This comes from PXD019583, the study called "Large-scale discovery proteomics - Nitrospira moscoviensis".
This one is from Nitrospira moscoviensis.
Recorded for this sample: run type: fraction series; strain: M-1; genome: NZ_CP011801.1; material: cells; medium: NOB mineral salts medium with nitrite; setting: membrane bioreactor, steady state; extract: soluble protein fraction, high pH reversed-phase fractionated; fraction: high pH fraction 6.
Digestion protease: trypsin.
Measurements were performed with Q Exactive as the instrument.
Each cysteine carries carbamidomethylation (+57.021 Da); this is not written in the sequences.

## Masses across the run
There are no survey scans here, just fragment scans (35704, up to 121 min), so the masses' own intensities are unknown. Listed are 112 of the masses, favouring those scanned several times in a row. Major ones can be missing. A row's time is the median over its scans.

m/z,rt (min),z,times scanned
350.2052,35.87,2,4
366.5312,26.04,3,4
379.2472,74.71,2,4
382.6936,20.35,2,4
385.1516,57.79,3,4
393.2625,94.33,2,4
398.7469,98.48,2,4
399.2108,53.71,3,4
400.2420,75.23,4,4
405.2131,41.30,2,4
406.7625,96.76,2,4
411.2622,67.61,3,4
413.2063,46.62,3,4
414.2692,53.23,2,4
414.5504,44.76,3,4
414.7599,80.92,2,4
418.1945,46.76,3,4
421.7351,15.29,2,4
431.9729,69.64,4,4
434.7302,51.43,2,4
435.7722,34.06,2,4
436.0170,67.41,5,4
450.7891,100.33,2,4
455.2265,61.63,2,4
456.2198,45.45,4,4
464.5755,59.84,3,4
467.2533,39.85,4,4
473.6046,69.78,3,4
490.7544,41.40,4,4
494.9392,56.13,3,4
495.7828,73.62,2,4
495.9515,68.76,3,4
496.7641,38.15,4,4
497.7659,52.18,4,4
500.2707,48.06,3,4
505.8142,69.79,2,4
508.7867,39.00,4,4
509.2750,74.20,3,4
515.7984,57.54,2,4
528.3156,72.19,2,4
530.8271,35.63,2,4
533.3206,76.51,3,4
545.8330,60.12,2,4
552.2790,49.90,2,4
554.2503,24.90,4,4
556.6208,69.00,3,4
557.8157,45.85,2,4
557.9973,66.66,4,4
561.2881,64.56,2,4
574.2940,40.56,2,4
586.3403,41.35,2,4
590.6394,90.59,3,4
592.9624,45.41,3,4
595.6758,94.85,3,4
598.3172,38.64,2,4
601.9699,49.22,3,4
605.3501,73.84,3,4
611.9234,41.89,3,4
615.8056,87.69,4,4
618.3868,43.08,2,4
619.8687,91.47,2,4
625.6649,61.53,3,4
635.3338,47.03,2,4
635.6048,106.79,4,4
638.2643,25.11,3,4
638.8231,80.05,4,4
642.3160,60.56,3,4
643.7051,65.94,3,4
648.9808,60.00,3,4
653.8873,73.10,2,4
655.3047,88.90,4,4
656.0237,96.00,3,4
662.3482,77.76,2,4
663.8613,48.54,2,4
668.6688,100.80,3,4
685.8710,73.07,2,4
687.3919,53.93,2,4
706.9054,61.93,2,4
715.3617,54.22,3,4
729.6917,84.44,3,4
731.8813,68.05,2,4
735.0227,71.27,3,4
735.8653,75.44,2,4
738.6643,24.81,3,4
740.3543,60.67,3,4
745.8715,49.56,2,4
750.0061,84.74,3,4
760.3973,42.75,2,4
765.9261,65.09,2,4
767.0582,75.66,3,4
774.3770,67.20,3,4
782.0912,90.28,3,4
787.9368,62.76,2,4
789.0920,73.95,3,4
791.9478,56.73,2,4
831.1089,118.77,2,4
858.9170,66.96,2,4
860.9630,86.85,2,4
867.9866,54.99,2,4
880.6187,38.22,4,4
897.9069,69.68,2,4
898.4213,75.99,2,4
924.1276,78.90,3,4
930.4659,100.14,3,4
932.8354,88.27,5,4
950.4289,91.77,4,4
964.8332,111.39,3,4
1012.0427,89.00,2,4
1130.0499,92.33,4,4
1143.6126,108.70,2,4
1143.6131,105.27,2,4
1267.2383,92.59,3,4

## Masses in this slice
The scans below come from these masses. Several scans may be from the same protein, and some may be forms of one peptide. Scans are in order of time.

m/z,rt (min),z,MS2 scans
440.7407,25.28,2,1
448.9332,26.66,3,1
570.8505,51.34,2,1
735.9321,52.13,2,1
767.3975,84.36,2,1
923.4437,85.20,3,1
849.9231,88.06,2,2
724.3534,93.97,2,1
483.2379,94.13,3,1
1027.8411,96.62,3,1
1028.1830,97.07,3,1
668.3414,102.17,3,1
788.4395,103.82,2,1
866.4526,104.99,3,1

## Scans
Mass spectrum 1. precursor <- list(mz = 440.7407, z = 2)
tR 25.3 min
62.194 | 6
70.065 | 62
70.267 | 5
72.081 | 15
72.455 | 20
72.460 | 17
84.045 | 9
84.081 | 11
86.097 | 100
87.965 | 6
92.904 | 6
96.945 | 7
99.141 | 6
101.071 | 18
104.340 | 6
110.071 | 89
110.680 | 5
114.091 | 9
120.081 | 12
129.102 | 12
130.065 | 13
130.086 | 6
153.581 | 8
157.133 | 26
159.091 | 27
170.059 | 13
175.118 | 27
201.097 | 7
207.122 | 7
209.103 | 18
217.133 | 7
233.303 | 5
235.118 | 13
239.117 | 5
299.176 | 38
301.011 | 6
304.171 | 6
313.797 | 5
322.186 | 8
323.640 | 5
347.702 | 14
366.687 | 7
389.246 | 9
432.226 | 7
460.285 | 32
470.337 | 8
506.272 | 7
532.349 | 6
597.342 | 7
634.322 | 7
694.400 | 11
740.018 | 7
Potential peptides:
1. WPHAITR (prob. 0.98)
Explained peaks: 70.065 P immonium; 86.097 L/I immonium; 110.071 H immonium; 159.091 W immonium; 175.118 y1; 207.122 internal PH-CO; 209.103 internal HA; 235.118 internal PH; 299.176 y5(2+); 322.186 internal HAI; 347.702 y6(2+); 389.246 y3; 432.226 precursor-NH3(2+); 460.285 y4; 597.342 y5; 694.400 y6

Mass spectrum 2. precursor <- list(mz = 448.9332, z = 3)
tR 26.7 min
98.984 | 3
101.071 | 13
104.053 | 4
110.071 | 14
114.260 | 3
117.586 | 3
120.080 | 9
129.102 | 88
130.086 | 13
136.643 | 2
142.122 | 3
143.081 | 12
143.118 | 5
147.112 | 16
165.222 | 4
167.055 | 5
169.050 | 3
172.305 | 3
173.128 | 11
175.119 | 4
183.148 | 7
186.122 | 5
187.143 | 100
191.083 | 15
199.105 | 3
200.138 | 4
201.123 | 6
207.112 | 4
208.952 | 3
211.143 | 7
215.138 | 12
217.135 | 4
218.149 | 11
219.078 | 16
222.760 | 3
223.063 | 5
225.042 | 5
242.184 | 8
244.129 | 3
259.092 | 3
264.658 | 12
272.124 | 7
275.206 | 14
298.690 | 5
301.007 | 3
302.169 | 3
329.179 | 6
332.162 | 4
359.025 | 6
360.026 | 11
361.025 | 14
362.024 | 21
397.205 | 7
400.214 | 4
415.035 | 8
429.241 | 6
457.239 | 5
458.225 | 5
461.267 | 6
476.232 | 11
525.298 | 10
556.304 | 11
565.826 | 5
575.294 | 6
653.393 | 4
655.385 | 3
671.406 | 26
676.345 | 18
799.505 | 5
Potential peptides:
1. TLSMIKPIADKK (prob. 0.99)
Explained peaks: 104.053 M immonium; 129.102 y1-H2O; 130.086 y1-NH3; 147.112 y1; 187.143 a2; 215.138 b2; 275.206 y2; 302.169 b3; 332.162 internal LSM; 397.205 internal PIAD; 461.267 y4; 525.298 internal PIADK; 565.826 y10(2+); 653.393 y6-H2O; 671.406 y6; 799.505 y7

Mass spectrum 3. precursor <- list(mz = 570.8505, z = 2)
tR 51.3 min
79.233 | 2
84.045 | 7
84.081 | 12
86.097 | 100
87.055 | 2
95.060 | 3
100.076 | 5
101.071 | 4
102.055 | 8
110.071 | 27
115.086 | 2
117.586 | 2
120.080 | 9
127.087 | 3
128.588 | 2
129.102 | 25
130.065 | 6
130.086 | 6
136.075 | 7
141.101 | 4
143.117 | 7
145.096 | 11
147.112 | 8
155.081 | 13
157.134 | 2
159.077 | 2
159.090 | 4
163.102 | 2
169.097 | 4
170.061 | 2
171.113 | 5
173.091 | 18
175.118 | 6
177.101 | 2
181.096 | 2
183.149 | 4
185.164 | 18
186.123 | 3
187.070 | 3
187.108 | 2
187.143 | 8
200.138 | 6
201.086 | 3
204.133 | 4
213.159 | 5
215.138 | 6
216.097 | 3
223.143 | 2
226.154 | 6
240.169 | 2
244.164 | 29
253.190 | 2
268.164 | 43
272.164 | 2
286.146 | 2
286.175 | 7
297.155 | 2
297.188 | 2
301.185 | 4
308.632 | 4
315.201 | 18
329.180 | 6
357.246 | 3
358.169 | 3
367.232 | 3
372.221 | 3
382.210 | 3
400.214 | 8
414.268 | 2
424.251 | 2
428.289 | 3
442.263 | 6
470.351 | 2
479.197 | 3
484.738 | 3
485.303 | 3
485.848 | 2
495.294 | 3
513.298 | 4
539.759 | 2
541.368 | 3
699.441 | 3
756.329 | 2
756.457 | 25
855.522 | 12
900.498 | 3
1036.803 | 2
Potential peptides:
1. ATLVGSALIAPK (prob. 0.99)
Explained peaks: 84.081 K-NH3 immonium; 86.097 L/I immonium; 129.102 y1-H2O; 130.086 y1-NH3; 141.101 internal AP-CO; 145.096 a2; 147.112 y1; 155.081 b2-H2O; 159.077 internal SA; 169.097 internal AP; 173.091 b2; 185.164 internal LV-CO; 187.143 internal TL-CO; 213.159 internal LV; 215.138 internal TL; 216.097 internal GSA; 226.154 y2-H2O; 244.164 y2; 268.164 b3-H2O; 286.175 b3; 297.188 y3-H2O; 315.201 y3; 329.180 internal GSAL; 367.232 b4-H2O; 414.268 a5; 424.251 b5-H2O; 428.289 y4; 442.263 b5; 541.368 y5; 699.441 y7; 756.457 y8; 855.522 y9

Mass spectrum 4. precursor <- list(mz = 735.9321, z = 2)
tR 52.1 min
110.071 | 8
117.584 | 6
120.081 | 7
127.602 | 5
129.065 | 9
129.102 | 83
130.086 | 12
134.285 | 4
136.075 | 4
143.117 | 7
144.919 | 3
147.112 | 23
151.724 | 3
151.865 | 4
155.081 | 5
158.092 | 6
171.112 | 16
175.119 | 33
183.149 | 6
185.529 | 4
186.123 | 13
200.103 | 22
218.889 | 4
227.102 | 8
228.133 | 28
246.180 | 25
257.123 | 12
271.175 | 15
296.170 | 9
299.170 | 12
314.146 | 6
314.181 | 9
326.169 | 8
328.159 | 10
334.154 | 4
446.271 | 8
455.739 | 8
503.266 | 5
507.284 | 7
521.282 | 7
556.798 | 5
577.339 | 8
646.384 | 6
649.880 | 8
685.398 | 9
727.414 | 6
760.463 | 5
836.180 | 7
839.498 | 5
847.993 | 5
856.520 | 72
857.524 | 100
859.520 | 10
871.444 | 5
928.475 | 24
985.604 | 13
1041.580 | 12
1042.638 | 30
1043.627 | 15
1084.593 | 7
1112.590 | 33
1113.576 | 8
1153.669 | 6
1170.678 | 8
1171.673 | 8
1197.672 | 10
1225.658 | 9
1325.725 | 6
Potential peptides:
1. SRELGGTGLGLAIVK (prob. 0.90)
Explained peaks: 129.102 y1-H2O; 130.086 y1-NH3; 147.112 y1; 246.180 y2; 455.739 b10-H2O(2+); 521.282 b11(2+); 556.798 b12(2+); 727.414 precursor-NH3(2+); 871.444 b9; 928.475 b10; 985.604 y11; 1041.580 b11; 1112.590 b12; 1225.658 b13

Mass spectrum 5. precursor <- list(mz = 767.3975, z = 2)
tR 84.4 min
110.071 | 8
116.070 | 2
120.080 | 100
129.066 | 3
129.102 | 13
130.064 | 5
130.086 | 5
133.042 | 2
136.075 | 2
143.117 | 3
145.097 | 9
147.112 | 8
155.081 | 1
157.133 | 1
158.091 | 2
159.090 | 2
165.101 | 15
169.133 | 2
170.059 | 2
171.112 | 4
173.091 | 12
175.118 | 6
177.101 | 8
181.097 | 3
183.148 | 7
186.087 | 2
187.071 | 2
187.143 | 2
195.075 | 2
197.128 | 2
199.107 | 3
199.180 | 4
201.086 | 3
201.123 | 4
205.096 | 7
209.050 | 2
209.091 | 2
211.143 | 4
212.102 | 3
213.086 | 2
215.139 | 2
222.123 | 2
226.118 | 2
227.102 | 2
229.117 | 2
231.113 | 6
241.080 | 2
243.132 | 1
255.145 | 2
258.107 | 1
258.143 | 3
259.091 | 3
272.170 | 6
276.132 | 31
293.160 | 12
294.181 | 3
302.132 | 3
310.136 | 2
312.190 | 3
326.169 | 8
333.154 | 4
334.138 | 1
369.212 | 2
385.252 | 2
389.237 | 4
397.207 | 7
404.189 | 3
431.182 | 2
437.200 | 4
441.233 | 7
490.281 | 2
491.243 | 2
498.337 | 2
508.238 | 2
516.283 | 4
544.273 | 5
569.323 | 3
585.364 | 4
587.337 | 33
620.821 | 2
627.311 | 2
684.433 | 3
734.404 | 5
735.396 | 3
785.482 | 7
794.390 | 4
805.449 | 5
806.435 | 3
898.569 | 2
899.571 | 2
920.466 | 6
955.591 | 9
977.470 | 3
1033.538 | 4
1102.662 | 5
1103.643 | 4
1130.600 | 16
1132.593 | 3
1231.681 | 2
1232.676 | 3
Potential peptides:
1. AGFQPLDAFPTLEK (prob. 0.99)
Explained peaks: 120.080 F immonium; 129.066 b2; 129.102 y1-H2O; 130.086 y1-NH3; 147.112 y1; 171.112 internal PT-CO; 177.101 internal GF-CO; 181.097 internal PT-H2O; 183.148 internal PL-CO; 187.071 internal DA; 187.143 internal TL-CO; 197.128 internal TL-H2O; 199.107 internal PT; 201.123 internal LD-CO; 205.096 internal GF; 211.143 internal PL; 215.139 internal TL; 226.118 internal QP; 229.117 internal LD; 243.132 internal LE; 258.143 y2-H2O; 276.132 b3; 294.181 internal PTL-H2O; 312.190 internal PTL; 326.169 internal PLD; 333.154 internal GFQ; 334.138 internal DAF; 389.237 y3; 397.207 internal PLDA; 404.189 b4; 441.233 internal PTLE; 490.281 y4; 544.273 internal PLDAF; 569.323 y5-H2O; 587.337 y5; 620.821 y11-H2O(2+); 734.404 y6; 805.449 y7; 920.466 y8; 1033.538 y9; 1130.600 y10

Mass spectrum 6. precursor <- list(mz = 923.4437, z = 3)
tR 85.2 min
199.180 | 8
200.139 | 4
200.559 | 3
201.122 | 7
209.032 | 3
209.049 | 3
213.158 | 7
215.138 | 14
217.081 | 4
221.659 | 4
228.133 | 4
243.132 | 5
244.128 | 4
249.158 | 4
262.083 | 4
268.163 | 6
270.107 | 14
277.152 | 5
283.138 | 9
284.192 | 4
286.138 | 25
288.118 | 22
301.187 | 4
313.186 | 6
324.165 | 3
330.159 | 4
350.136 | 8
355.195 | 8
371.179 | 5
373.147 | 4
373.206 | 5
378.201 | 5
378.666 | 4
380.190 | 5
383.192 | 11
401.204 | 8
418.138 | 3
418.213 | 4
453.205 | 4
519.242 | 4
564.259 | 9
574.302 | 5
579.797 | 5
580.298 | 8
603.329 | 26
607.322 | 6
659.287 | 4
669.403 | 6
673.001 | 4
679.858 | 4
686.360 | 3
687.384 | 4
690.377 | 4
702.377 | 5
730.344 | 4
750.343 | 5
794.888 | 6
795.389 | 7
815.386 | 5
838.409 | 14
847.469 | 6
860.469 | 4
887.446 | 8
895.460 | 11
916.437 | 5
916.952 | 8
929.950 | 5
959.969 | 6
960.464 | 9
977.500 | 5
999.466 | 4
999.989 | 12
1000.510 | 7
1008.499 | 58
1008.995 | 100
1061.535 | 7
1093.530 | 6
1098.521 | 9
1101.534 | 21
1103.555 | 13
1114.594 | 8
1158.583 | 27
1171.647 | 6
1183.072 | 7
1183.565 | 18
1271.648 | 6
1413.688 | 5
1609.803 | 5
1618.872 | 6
Potential peptides:
1. ADTLYWPSGVSACGEALVVADTGNRR with an M+3 precursor (prob. 0.90)
Explained peaks: 243.132 y4-NH3(2+); 244.128 internal SGV; 270.107 b3-H2O; 286.138 internal VAD; 288.118 b3; 373.206 a4; 378.201 internal TLY; 383.192 b4-H2O; 401.204 b4; 418.138 internal ACGE; 564.259 b5; 603.329 y5; 750.343 b6; 794.888 y15(2+); 795.389 y15(2+)+i; 838.409 y16(2+); 916.437 precursor-H2O(3+); 959.969 y19(2+); 960.464 y19(2+)+i; 999.989 y20-NH3(2+); 1008.499 y20(2+); 1008.995 y20(2+)+i; 1101.534 y21(2+); 1171.647 y11; 1183.072 y22(2+); 1183.565 y22(2+)+i

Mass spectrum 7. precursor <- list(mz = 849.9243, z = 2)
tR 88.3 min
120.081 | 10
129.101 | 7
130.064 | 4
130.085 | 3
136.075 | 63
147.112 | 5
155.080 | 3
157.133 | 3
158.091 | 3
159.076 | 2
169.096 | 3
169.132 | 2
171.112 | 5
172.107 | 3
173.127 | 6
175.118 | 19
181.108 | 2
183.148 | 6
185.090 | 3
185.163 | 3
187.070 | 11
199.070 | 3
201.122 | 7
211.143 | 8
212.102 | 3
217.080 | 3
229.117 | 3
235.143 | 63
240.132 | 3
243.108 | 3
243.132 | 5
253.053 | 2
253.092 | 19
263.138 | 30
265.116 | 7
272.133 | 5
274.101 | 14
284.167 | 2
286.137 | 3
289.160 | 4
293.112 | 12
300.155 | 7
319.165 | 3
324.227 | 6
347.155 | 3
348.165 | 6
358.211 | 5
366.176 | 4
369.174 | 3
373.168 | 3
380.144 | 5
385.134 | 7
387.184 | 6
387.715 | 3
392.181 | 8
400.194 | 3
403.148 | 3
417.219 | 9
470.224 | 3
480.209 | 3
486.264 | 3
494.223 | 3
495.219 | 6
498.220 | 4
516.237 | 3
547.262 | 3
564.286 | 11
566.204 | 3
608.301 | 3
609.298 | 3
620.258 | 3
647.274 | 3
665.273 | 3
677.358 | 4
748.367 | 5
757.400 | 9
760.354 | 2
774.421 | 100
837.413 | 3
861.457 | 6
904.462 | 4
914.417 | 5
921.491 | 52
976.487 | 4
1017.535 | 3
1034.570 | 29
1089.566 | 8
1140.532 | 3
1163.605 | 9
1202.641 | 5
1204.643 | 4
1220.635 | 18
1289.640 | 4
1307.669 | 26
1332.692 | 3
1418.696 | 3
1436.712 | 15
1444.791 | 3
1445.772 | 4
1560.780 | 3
Potential peptides:
1. VYESGELFPLFQNR (prob. 0.99)
Explained peaks: 120.081 F immonium; 136.075 Y immonium; 158.091 y1-NH3; 159.076 internal GE-CO; 175.118 y1; 183.148 internal PL-CO; 187.070 internal GE; 199.070 internal ES-H2O; 211.143 internal PL; 217.080 internal ES; 235.143 a2; 243.108 internal QN; 243.132 internal EL; 263.138 b2; 265.116 internal YE-CO; 272.133 y2-NH3; 274.101 internal ESG; 289.160 y2; 293.112 internal YE; 300.155 internal GEL; 358.211 internal LFP; 380.144 internal YES; 387.184 internal SGEL; 392.181 b3; 400.194 y3-NH3; 417.219 y3; 547.262 y4-NH3; 564.286 y4; 665.273 b6; 757.400 y6-NH3; 760.354 b7-H2O; 774.421 y6; 904.462 y7-NH3; 921.491 y7; 1034.570 y8; 1163.605 y9; 1220.635 y10; 1307.669 y11; 1418.696 y12-H2O; 1436.712 y12

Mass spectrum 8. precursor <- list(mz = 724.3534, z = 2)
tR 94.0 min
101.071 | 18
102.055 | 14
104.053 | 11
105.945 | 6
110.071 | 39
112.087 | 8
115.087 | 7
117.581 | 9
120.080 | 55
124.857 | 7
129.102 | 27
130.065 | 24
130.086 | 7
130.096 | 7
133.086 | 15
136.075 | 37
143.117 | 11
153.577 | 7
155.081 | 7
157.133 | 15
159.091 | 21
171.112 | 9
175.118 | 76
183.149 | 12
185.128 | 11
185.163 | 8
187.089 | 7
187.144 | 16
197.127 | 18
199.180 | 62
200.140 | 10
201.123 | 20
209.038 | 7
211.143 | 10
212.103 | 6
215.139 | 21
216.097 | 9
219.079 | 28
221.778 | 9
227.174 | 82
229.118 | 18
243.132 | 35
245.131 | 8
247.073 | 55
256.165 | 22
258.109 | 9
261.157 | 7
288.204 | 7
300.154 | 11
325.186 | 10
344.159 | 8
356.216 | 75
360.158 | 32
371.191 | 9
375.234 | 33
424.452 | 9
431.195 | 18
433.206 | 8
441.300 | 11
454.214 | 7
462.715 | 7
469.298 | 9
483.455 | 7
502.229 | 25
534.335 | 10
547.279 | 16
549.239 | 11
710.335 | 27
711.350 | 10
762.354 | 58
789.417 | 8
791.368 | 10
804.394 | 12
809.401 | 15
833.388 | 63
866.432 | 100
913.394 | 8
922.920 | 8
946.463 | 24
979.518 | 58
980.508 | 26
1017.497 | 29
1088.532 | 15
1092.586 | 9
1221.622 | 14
Potential peptides:
1. DMLAAIAGGVENMR (prob. 0.99)
Explained peaks: 102.055 E immonium; 104.053 M immonium; 112.087 R-NH3 immonium; 175.118 y1; 219.079 a2; 247.073 b2; 256.165 internal LAA; 360.158 b3; 431.195 b4; 502.229 b5; 549.239 y4; 762.354 y7; 833.388 y8; 946.463 y9; 1017.497 y10; 1088.532 y11
Probably mixed in: LLEIIGVYGDSLR, charge 2, m/z 724.41; its peaks: 227.174 b2; 356.216 b3; 375.234 y3; 469.298 b4; 547.279 y5; 866.432 y8; 979.518 y9

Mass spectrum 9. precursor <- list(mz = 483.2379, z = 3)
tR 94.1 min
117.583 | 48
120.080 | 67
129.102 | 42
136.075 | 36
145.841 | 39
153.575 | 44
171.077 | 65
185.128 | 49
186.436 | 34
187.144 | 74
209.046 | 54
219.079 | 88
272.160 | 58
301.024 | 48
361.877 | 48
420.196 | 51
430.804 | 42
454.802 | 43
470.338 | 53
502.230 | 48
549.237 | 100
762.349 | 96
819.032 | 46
The same neutral mass as scan 8, in a different charge state and at about the same time. Recurring here: that scan's b5, y4 and y7.
Potential peptides:
1. DMLAAIAGGVENMR (prob. 0.90)
Explained peaks: 219.079 a2; 420.196 y3; 502.230 b5; 549.237 y4; 762.349 y7

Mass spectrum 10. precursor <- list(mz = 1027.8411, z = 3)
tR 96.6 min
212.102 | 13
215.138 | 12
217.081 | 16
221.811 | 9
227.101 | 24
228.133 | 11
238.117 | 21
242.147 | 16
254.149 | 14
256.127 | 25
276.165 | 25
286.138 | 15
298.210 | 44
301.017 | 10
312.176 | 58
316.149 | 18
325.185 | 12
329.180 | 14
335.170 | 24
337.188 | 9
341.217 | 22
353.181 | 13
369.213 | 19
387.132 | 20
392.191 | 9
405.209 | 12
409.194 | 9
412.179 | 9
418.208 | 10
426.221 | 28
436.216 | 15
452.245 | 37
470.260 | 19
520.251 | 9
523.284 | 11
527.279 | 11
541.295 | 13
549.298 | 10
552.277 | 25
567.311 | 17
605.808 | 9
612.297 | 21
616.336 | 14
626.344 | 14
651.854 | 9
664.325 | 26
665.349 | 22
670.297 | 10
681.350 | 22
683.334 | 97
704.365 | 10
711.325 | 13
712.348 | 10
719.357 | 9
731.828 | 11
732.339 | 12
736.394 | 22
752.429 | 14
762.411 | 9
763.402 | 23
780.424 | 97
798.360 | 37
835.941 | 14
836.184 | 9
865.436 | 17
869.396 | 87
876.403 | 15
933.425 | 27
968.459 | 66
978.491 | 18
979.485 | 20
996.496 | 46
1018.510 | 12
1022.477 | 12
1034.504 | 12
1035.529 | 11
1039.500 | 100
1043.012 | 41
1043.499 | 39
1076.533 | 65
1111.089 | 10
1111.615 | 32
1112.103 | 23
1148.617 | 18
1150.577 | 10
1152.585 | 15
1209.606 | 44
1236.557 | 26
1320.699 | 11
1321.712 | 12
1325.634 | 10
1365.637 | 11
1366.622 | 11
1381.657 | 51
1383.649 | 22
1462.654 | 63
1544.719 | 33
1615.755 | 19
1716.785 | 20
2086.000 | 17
Potential peptides:
1. TDPGPTTLNVPTGITAYGDGLAVADAWNHR with an M+1 precursor (prob. 0.99)
Explained peaks: 215.138 internal TL; 217.081 b2; 228.133 internal LN; 238.117 internal GPT-H2O; 242.147 internal GLA; 256.127 internal GPT; 286.138 a3; 312.176 y2; 329.180 internal TLN; 341.217 internal GLAV; 353.181 internal PGPT; 369.213 internal PTGI; 409.194 y3-NH3; 426.221 y3; 470.260 internal PTGIT; 520.251 y9(2+); 527.279 internal PTTLN; 541.295 internal PTGITA; 567.311 internal PGPTTL; 612.297 y4; 626.344 internal PTTLNV; 670.297 b7; 683.334 y5; 798.360 y6; 869.396 y7; 968.459 y8; 978.491 b10-H2O; 996.496 b10; 1022.477 y9-NH3; 1034.504 y20-NH3(2+); 1039.500 y9; 1043.012 y20(2+); 1152.585 y10; 1209.606 y11; 1381.657 y13; 1544.719 y14; 1615.755 y15; 1716.785 y16

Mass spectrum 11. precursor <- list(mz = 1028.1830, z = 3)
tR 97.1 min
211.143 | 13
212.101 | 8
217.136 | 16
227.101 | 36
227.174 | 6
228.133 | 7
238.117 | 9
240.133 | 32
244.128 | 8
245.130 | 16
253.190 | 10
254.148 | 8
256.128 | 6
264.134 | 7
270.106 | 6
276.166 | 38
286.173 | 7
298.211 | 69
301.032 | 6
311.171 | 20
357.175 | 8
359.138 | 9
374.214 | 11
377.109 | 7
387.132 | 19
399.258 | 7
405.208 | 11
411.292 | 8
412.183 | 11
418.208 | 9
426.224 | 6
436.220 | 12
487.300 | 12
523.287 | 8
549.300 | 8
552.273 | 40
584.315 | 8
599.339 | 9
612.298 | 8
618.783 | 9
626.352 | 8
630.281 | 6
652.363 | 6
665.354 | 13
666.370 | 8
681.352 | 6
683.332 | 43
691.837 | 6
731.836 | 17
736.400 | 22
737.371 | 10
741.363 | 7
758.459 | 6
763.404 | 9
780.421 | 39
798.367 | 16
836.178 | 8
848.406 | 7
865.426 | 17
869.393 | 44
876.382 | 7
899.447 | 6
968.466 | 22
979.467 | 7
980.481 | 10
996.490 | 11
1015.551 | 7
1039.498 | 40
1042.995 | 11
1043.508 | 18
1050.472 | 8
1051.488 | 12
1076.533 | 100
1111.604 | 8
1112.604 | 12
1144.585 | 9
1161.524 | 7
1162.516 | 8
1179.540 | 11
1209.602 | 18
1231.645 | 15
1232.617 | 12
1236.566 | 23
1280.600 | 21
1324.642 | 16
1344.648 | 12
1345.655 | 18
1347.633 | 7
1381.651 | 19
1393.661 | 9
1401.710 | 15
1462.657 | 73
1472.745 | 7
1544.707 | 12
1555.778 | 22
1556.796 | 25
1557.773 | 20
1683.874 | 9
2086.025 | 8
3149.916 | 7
Potential peptides:
1. TDPGPTTLNVPTGITAYGDGLAVADAWNHR with an M+2 precursor (prob. 0.90)
Explained peaks: 238.117 internal GPT-H2O; 256.128 internal GPT; 270.106 internal DPG; 286.173 internal ITA; 311.171 internal NVP; 357.175 internal GPTT; 426.224 y3; 612.298 y4; 683.332 y5; 798.367 y6; 869.393 y7; 968.466 y8; 979.467 b10-NH3; 996.490 b10; 1039.498 y9; 1042.995 y20(2+); 1076.533 b11-NH3; 1209.602 y11; 1324.642 y12; 1381.651 y13; 1544.707 y14

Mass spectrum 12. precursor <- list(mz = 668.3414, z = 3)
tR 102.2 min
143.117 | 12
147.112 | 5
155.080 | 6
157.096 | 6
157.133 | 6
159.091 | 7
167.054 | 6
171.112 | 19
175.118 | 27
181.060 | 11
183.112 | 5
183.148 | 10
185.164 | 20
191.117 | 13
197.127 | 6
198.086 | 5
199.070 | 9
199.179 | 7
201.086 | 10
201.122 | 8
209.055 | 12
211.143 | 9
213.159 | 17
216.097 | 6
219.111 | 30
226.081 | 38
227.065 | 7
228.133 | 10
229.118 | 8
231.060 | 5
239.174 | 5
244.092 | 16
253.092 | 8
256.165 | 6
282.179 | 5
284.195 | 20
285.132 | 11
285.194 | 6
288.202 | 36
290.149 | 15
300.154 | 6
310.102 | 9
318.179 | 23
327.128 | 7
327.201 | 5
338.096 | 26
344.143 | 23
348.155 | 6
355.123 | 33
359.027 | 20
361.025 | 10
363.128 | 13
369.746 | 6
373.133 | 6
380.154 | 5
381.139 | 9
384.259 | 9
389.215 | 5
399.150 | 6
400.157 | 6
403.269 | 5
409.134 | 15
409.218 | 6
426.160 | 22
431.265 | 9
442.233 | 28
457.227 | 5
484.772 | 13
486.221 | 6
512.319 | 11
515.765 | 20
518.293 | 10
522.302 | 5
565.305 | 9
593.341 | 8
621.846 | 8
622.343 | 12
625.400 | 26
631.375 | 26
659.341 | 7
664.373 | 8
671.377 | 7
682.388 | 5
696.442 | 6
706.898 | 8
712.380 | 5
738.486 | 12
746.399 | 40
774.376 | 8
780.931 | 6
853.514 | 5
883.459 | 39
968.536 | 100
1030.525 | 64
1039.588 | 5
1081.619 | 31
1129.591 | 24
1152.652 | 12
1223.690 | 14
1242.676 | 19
Potential peptides:
1. ENEAFAVLVFHDITELR (prob. 0.99)
Explained peaks: 175.118 y1; 216.097 a2; 226.081 b2-H2O; 227.065 b2-NH3; 244.092 b2; 284.195 internal AVL; 288.202 y2; 290.149 internal AFA; 318.179 internal FAV; 348.155 internal EAF; 355.123 b3-H2O; 373.133 b3; 389.215 internal AFAV; 400.157 internal FHD; 426.160 b4-H2O; 431.265 internal FAVL; 442.233 y7(2+); 515.765 y8(2+); 518.293 y4; 565.305 y9(2+); 621.846 y10(2+); 622.343 y10(2+)+i; 631.375 y5; 671.377 y11(2+); 706.898 y12(2+); 746.399 y6; 883.459 y7; 1030.525 y8; 1129.591 y9; 1242.676 y10

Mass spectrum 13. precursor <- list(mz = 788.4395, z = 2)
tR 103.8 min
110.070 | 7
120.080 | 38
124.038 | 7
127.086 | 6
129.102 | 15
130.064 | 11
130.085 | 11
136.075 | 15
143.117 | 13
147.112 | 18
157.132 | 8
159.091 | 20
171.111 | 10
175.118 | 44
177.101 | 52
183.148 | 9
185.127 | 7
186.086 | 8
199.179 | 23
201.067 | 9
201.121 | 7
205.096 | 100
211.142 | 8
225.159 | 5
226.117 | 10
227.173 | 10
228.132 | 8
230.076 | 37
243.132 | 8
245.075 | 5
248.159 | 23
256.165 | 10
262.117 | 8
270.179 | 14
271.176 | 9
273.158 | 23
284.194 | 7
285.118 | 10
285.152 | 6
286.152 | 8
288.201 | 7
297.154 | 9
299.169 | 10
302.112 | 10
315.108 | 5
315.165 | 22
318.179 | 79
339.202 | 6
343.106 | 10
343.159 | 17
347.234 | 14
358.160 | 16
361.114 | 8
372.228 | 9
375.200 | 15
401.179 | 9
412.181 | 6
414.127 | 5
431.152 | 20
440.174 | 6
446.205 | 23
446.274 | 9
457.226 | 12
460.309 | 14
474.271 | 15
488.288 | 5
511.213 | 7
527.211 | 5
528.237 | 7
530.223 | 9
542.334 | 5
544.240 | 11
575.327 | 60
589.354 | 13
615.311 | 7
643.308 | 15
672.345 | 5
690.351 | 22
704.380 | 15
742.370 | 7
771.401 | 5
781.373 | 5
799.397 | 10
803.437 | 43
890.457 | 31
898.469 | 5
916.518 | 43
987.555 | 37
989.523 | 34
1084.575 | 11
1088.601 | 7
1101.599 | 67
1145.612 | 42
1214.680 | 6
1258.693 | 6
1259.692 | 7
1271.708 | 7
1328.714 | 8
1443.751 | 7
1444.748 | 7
Potential peptides:
1. GFLIGVVWDELVTK (prob. 0.99)
Explained peaks: 120.080 F immonium; 129.102 y1-H2O; 130.085 y1-NH3; 147.112 y1; 159.091 W immonium; 177.101 a2; 205.096 b2; 248.159 y2; 256.165 internal GVV; 270.179 internal IGV; 284.194 internal LIG; 318.179 b3; 358.160 internal DEL; 401.179 internal VWD; 431.152 internal WDE; 457.226 internal DELV; 460.309 y4; 488.288 b5; 530.223 internal VWDE; 544.240 internal WDEL; 589.354 y5; 704.380 y6; 890.457 y7; 989.523 y8; 1088.601 y9; 1145.612 y10; 1258.693 y11; 1259.692 y11+i; 1328.714 b12

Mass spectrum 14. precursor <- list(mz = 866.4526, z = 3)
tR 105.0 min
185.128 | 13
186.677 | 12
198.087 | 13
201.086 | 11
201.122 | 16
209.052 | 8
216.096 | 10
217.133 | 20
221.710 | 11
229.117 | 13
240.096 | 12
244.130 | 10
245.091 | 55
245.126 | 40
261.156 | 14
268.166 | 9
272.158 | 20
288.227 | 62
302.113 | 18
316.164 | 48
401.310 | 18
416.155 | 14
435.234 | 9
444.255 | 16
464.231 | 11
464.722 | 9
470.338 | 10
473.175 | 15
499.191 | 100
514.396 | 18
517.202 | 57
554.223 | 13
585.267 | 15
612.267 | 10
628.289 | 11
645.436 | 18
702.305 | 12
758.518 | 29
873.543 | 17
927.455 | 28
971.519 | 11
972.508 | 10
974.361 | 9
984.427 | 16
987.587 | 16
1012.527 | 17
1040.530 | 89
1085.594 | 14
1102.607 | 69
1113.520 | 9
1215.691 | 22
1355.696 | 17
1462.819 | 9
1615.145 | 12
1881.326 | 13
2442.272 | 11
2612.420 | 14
Potential peptides: unidentified

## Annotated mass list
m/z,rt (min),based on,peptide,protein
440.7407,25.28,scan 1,WPHAITR,NHL repeat protein (A0A088NNR6)
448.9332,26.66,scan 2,TLSMIKPIADKK,histidine kinase (A0A0K2G890)
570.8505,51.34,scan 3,ATLVGSALIAPK,PilZ domain-containing protein (A0A0K2GHP2)
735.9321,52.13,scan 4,SRELGGTGLGLAIVK,histidine kinase (A0A0K2G890)
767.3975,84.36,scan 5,AGFQPLDAFPTLEK,HIRAN domain family (A0A0K2GAB7)
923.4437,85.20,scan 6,ADTLYWPSGVSACGEALVVADTGNRR with an M+3 precursor,NHL repeat protein (A0A088NNR6)
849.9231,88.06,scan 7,VYESGELFPLFQNR,HIRAN domain family (A0A0K2GAB7)
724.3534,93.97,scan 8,DMLAAIAGGVENMR,HIRAN domain family (A0A0K2GAB7)
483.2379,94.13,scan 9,DMLAAIAGGVENMR,HIRAN domain family (A0A0K2GAB7)
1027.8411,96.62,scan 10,TDPGPTTLNVPTGITAYGDGLAVADAWNHR with an M+1 precursor,NHL repeat protein (A0A088NNR6)
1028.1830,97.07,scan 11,TDPGPTTLNVPTGITAYGDGLAVADAWNHR with an M+2 precursor,NHL repeat protein (A0A088NNR6)
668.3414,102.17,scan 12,ENEAFAVLVFHDITELR,histidine kinase (A0A0K2G890)
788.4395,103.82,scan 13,GFLIGVVWDELVTK,PilZ domain-containing protein (A0A0K2GHP2)
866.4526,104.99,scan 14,unassigned,-

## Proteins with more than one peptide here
- Scans 1, 6, 10 and 11: 3 peptides of NHL repeat protein (A0A088NNR6). These scans cover residues 21-50, 88-113 and 155-161 of its 312 residues.
- Scans 2, 4 and 12: 3 peptides of histidine kinase (NITMOv2_0714, A0A0K2G890). These scans cover residues 349-365, 455-466 and 560-574 of its 618 residues.
- Scans 3 and 13: 2 peptides of PilZ domain-containing protein (NITMOv2_4057, A0A0K2GHP2). These scans cover residues 23-34 and 97-110 of its 128 residues.
- Scans 5, 7, 8 and 9: 3 peptides of HIRAN domain family (NITMOv2_1463, A0A0K2GAB7). These scans cover residues 54-81 and 201-214 of its 256 residues.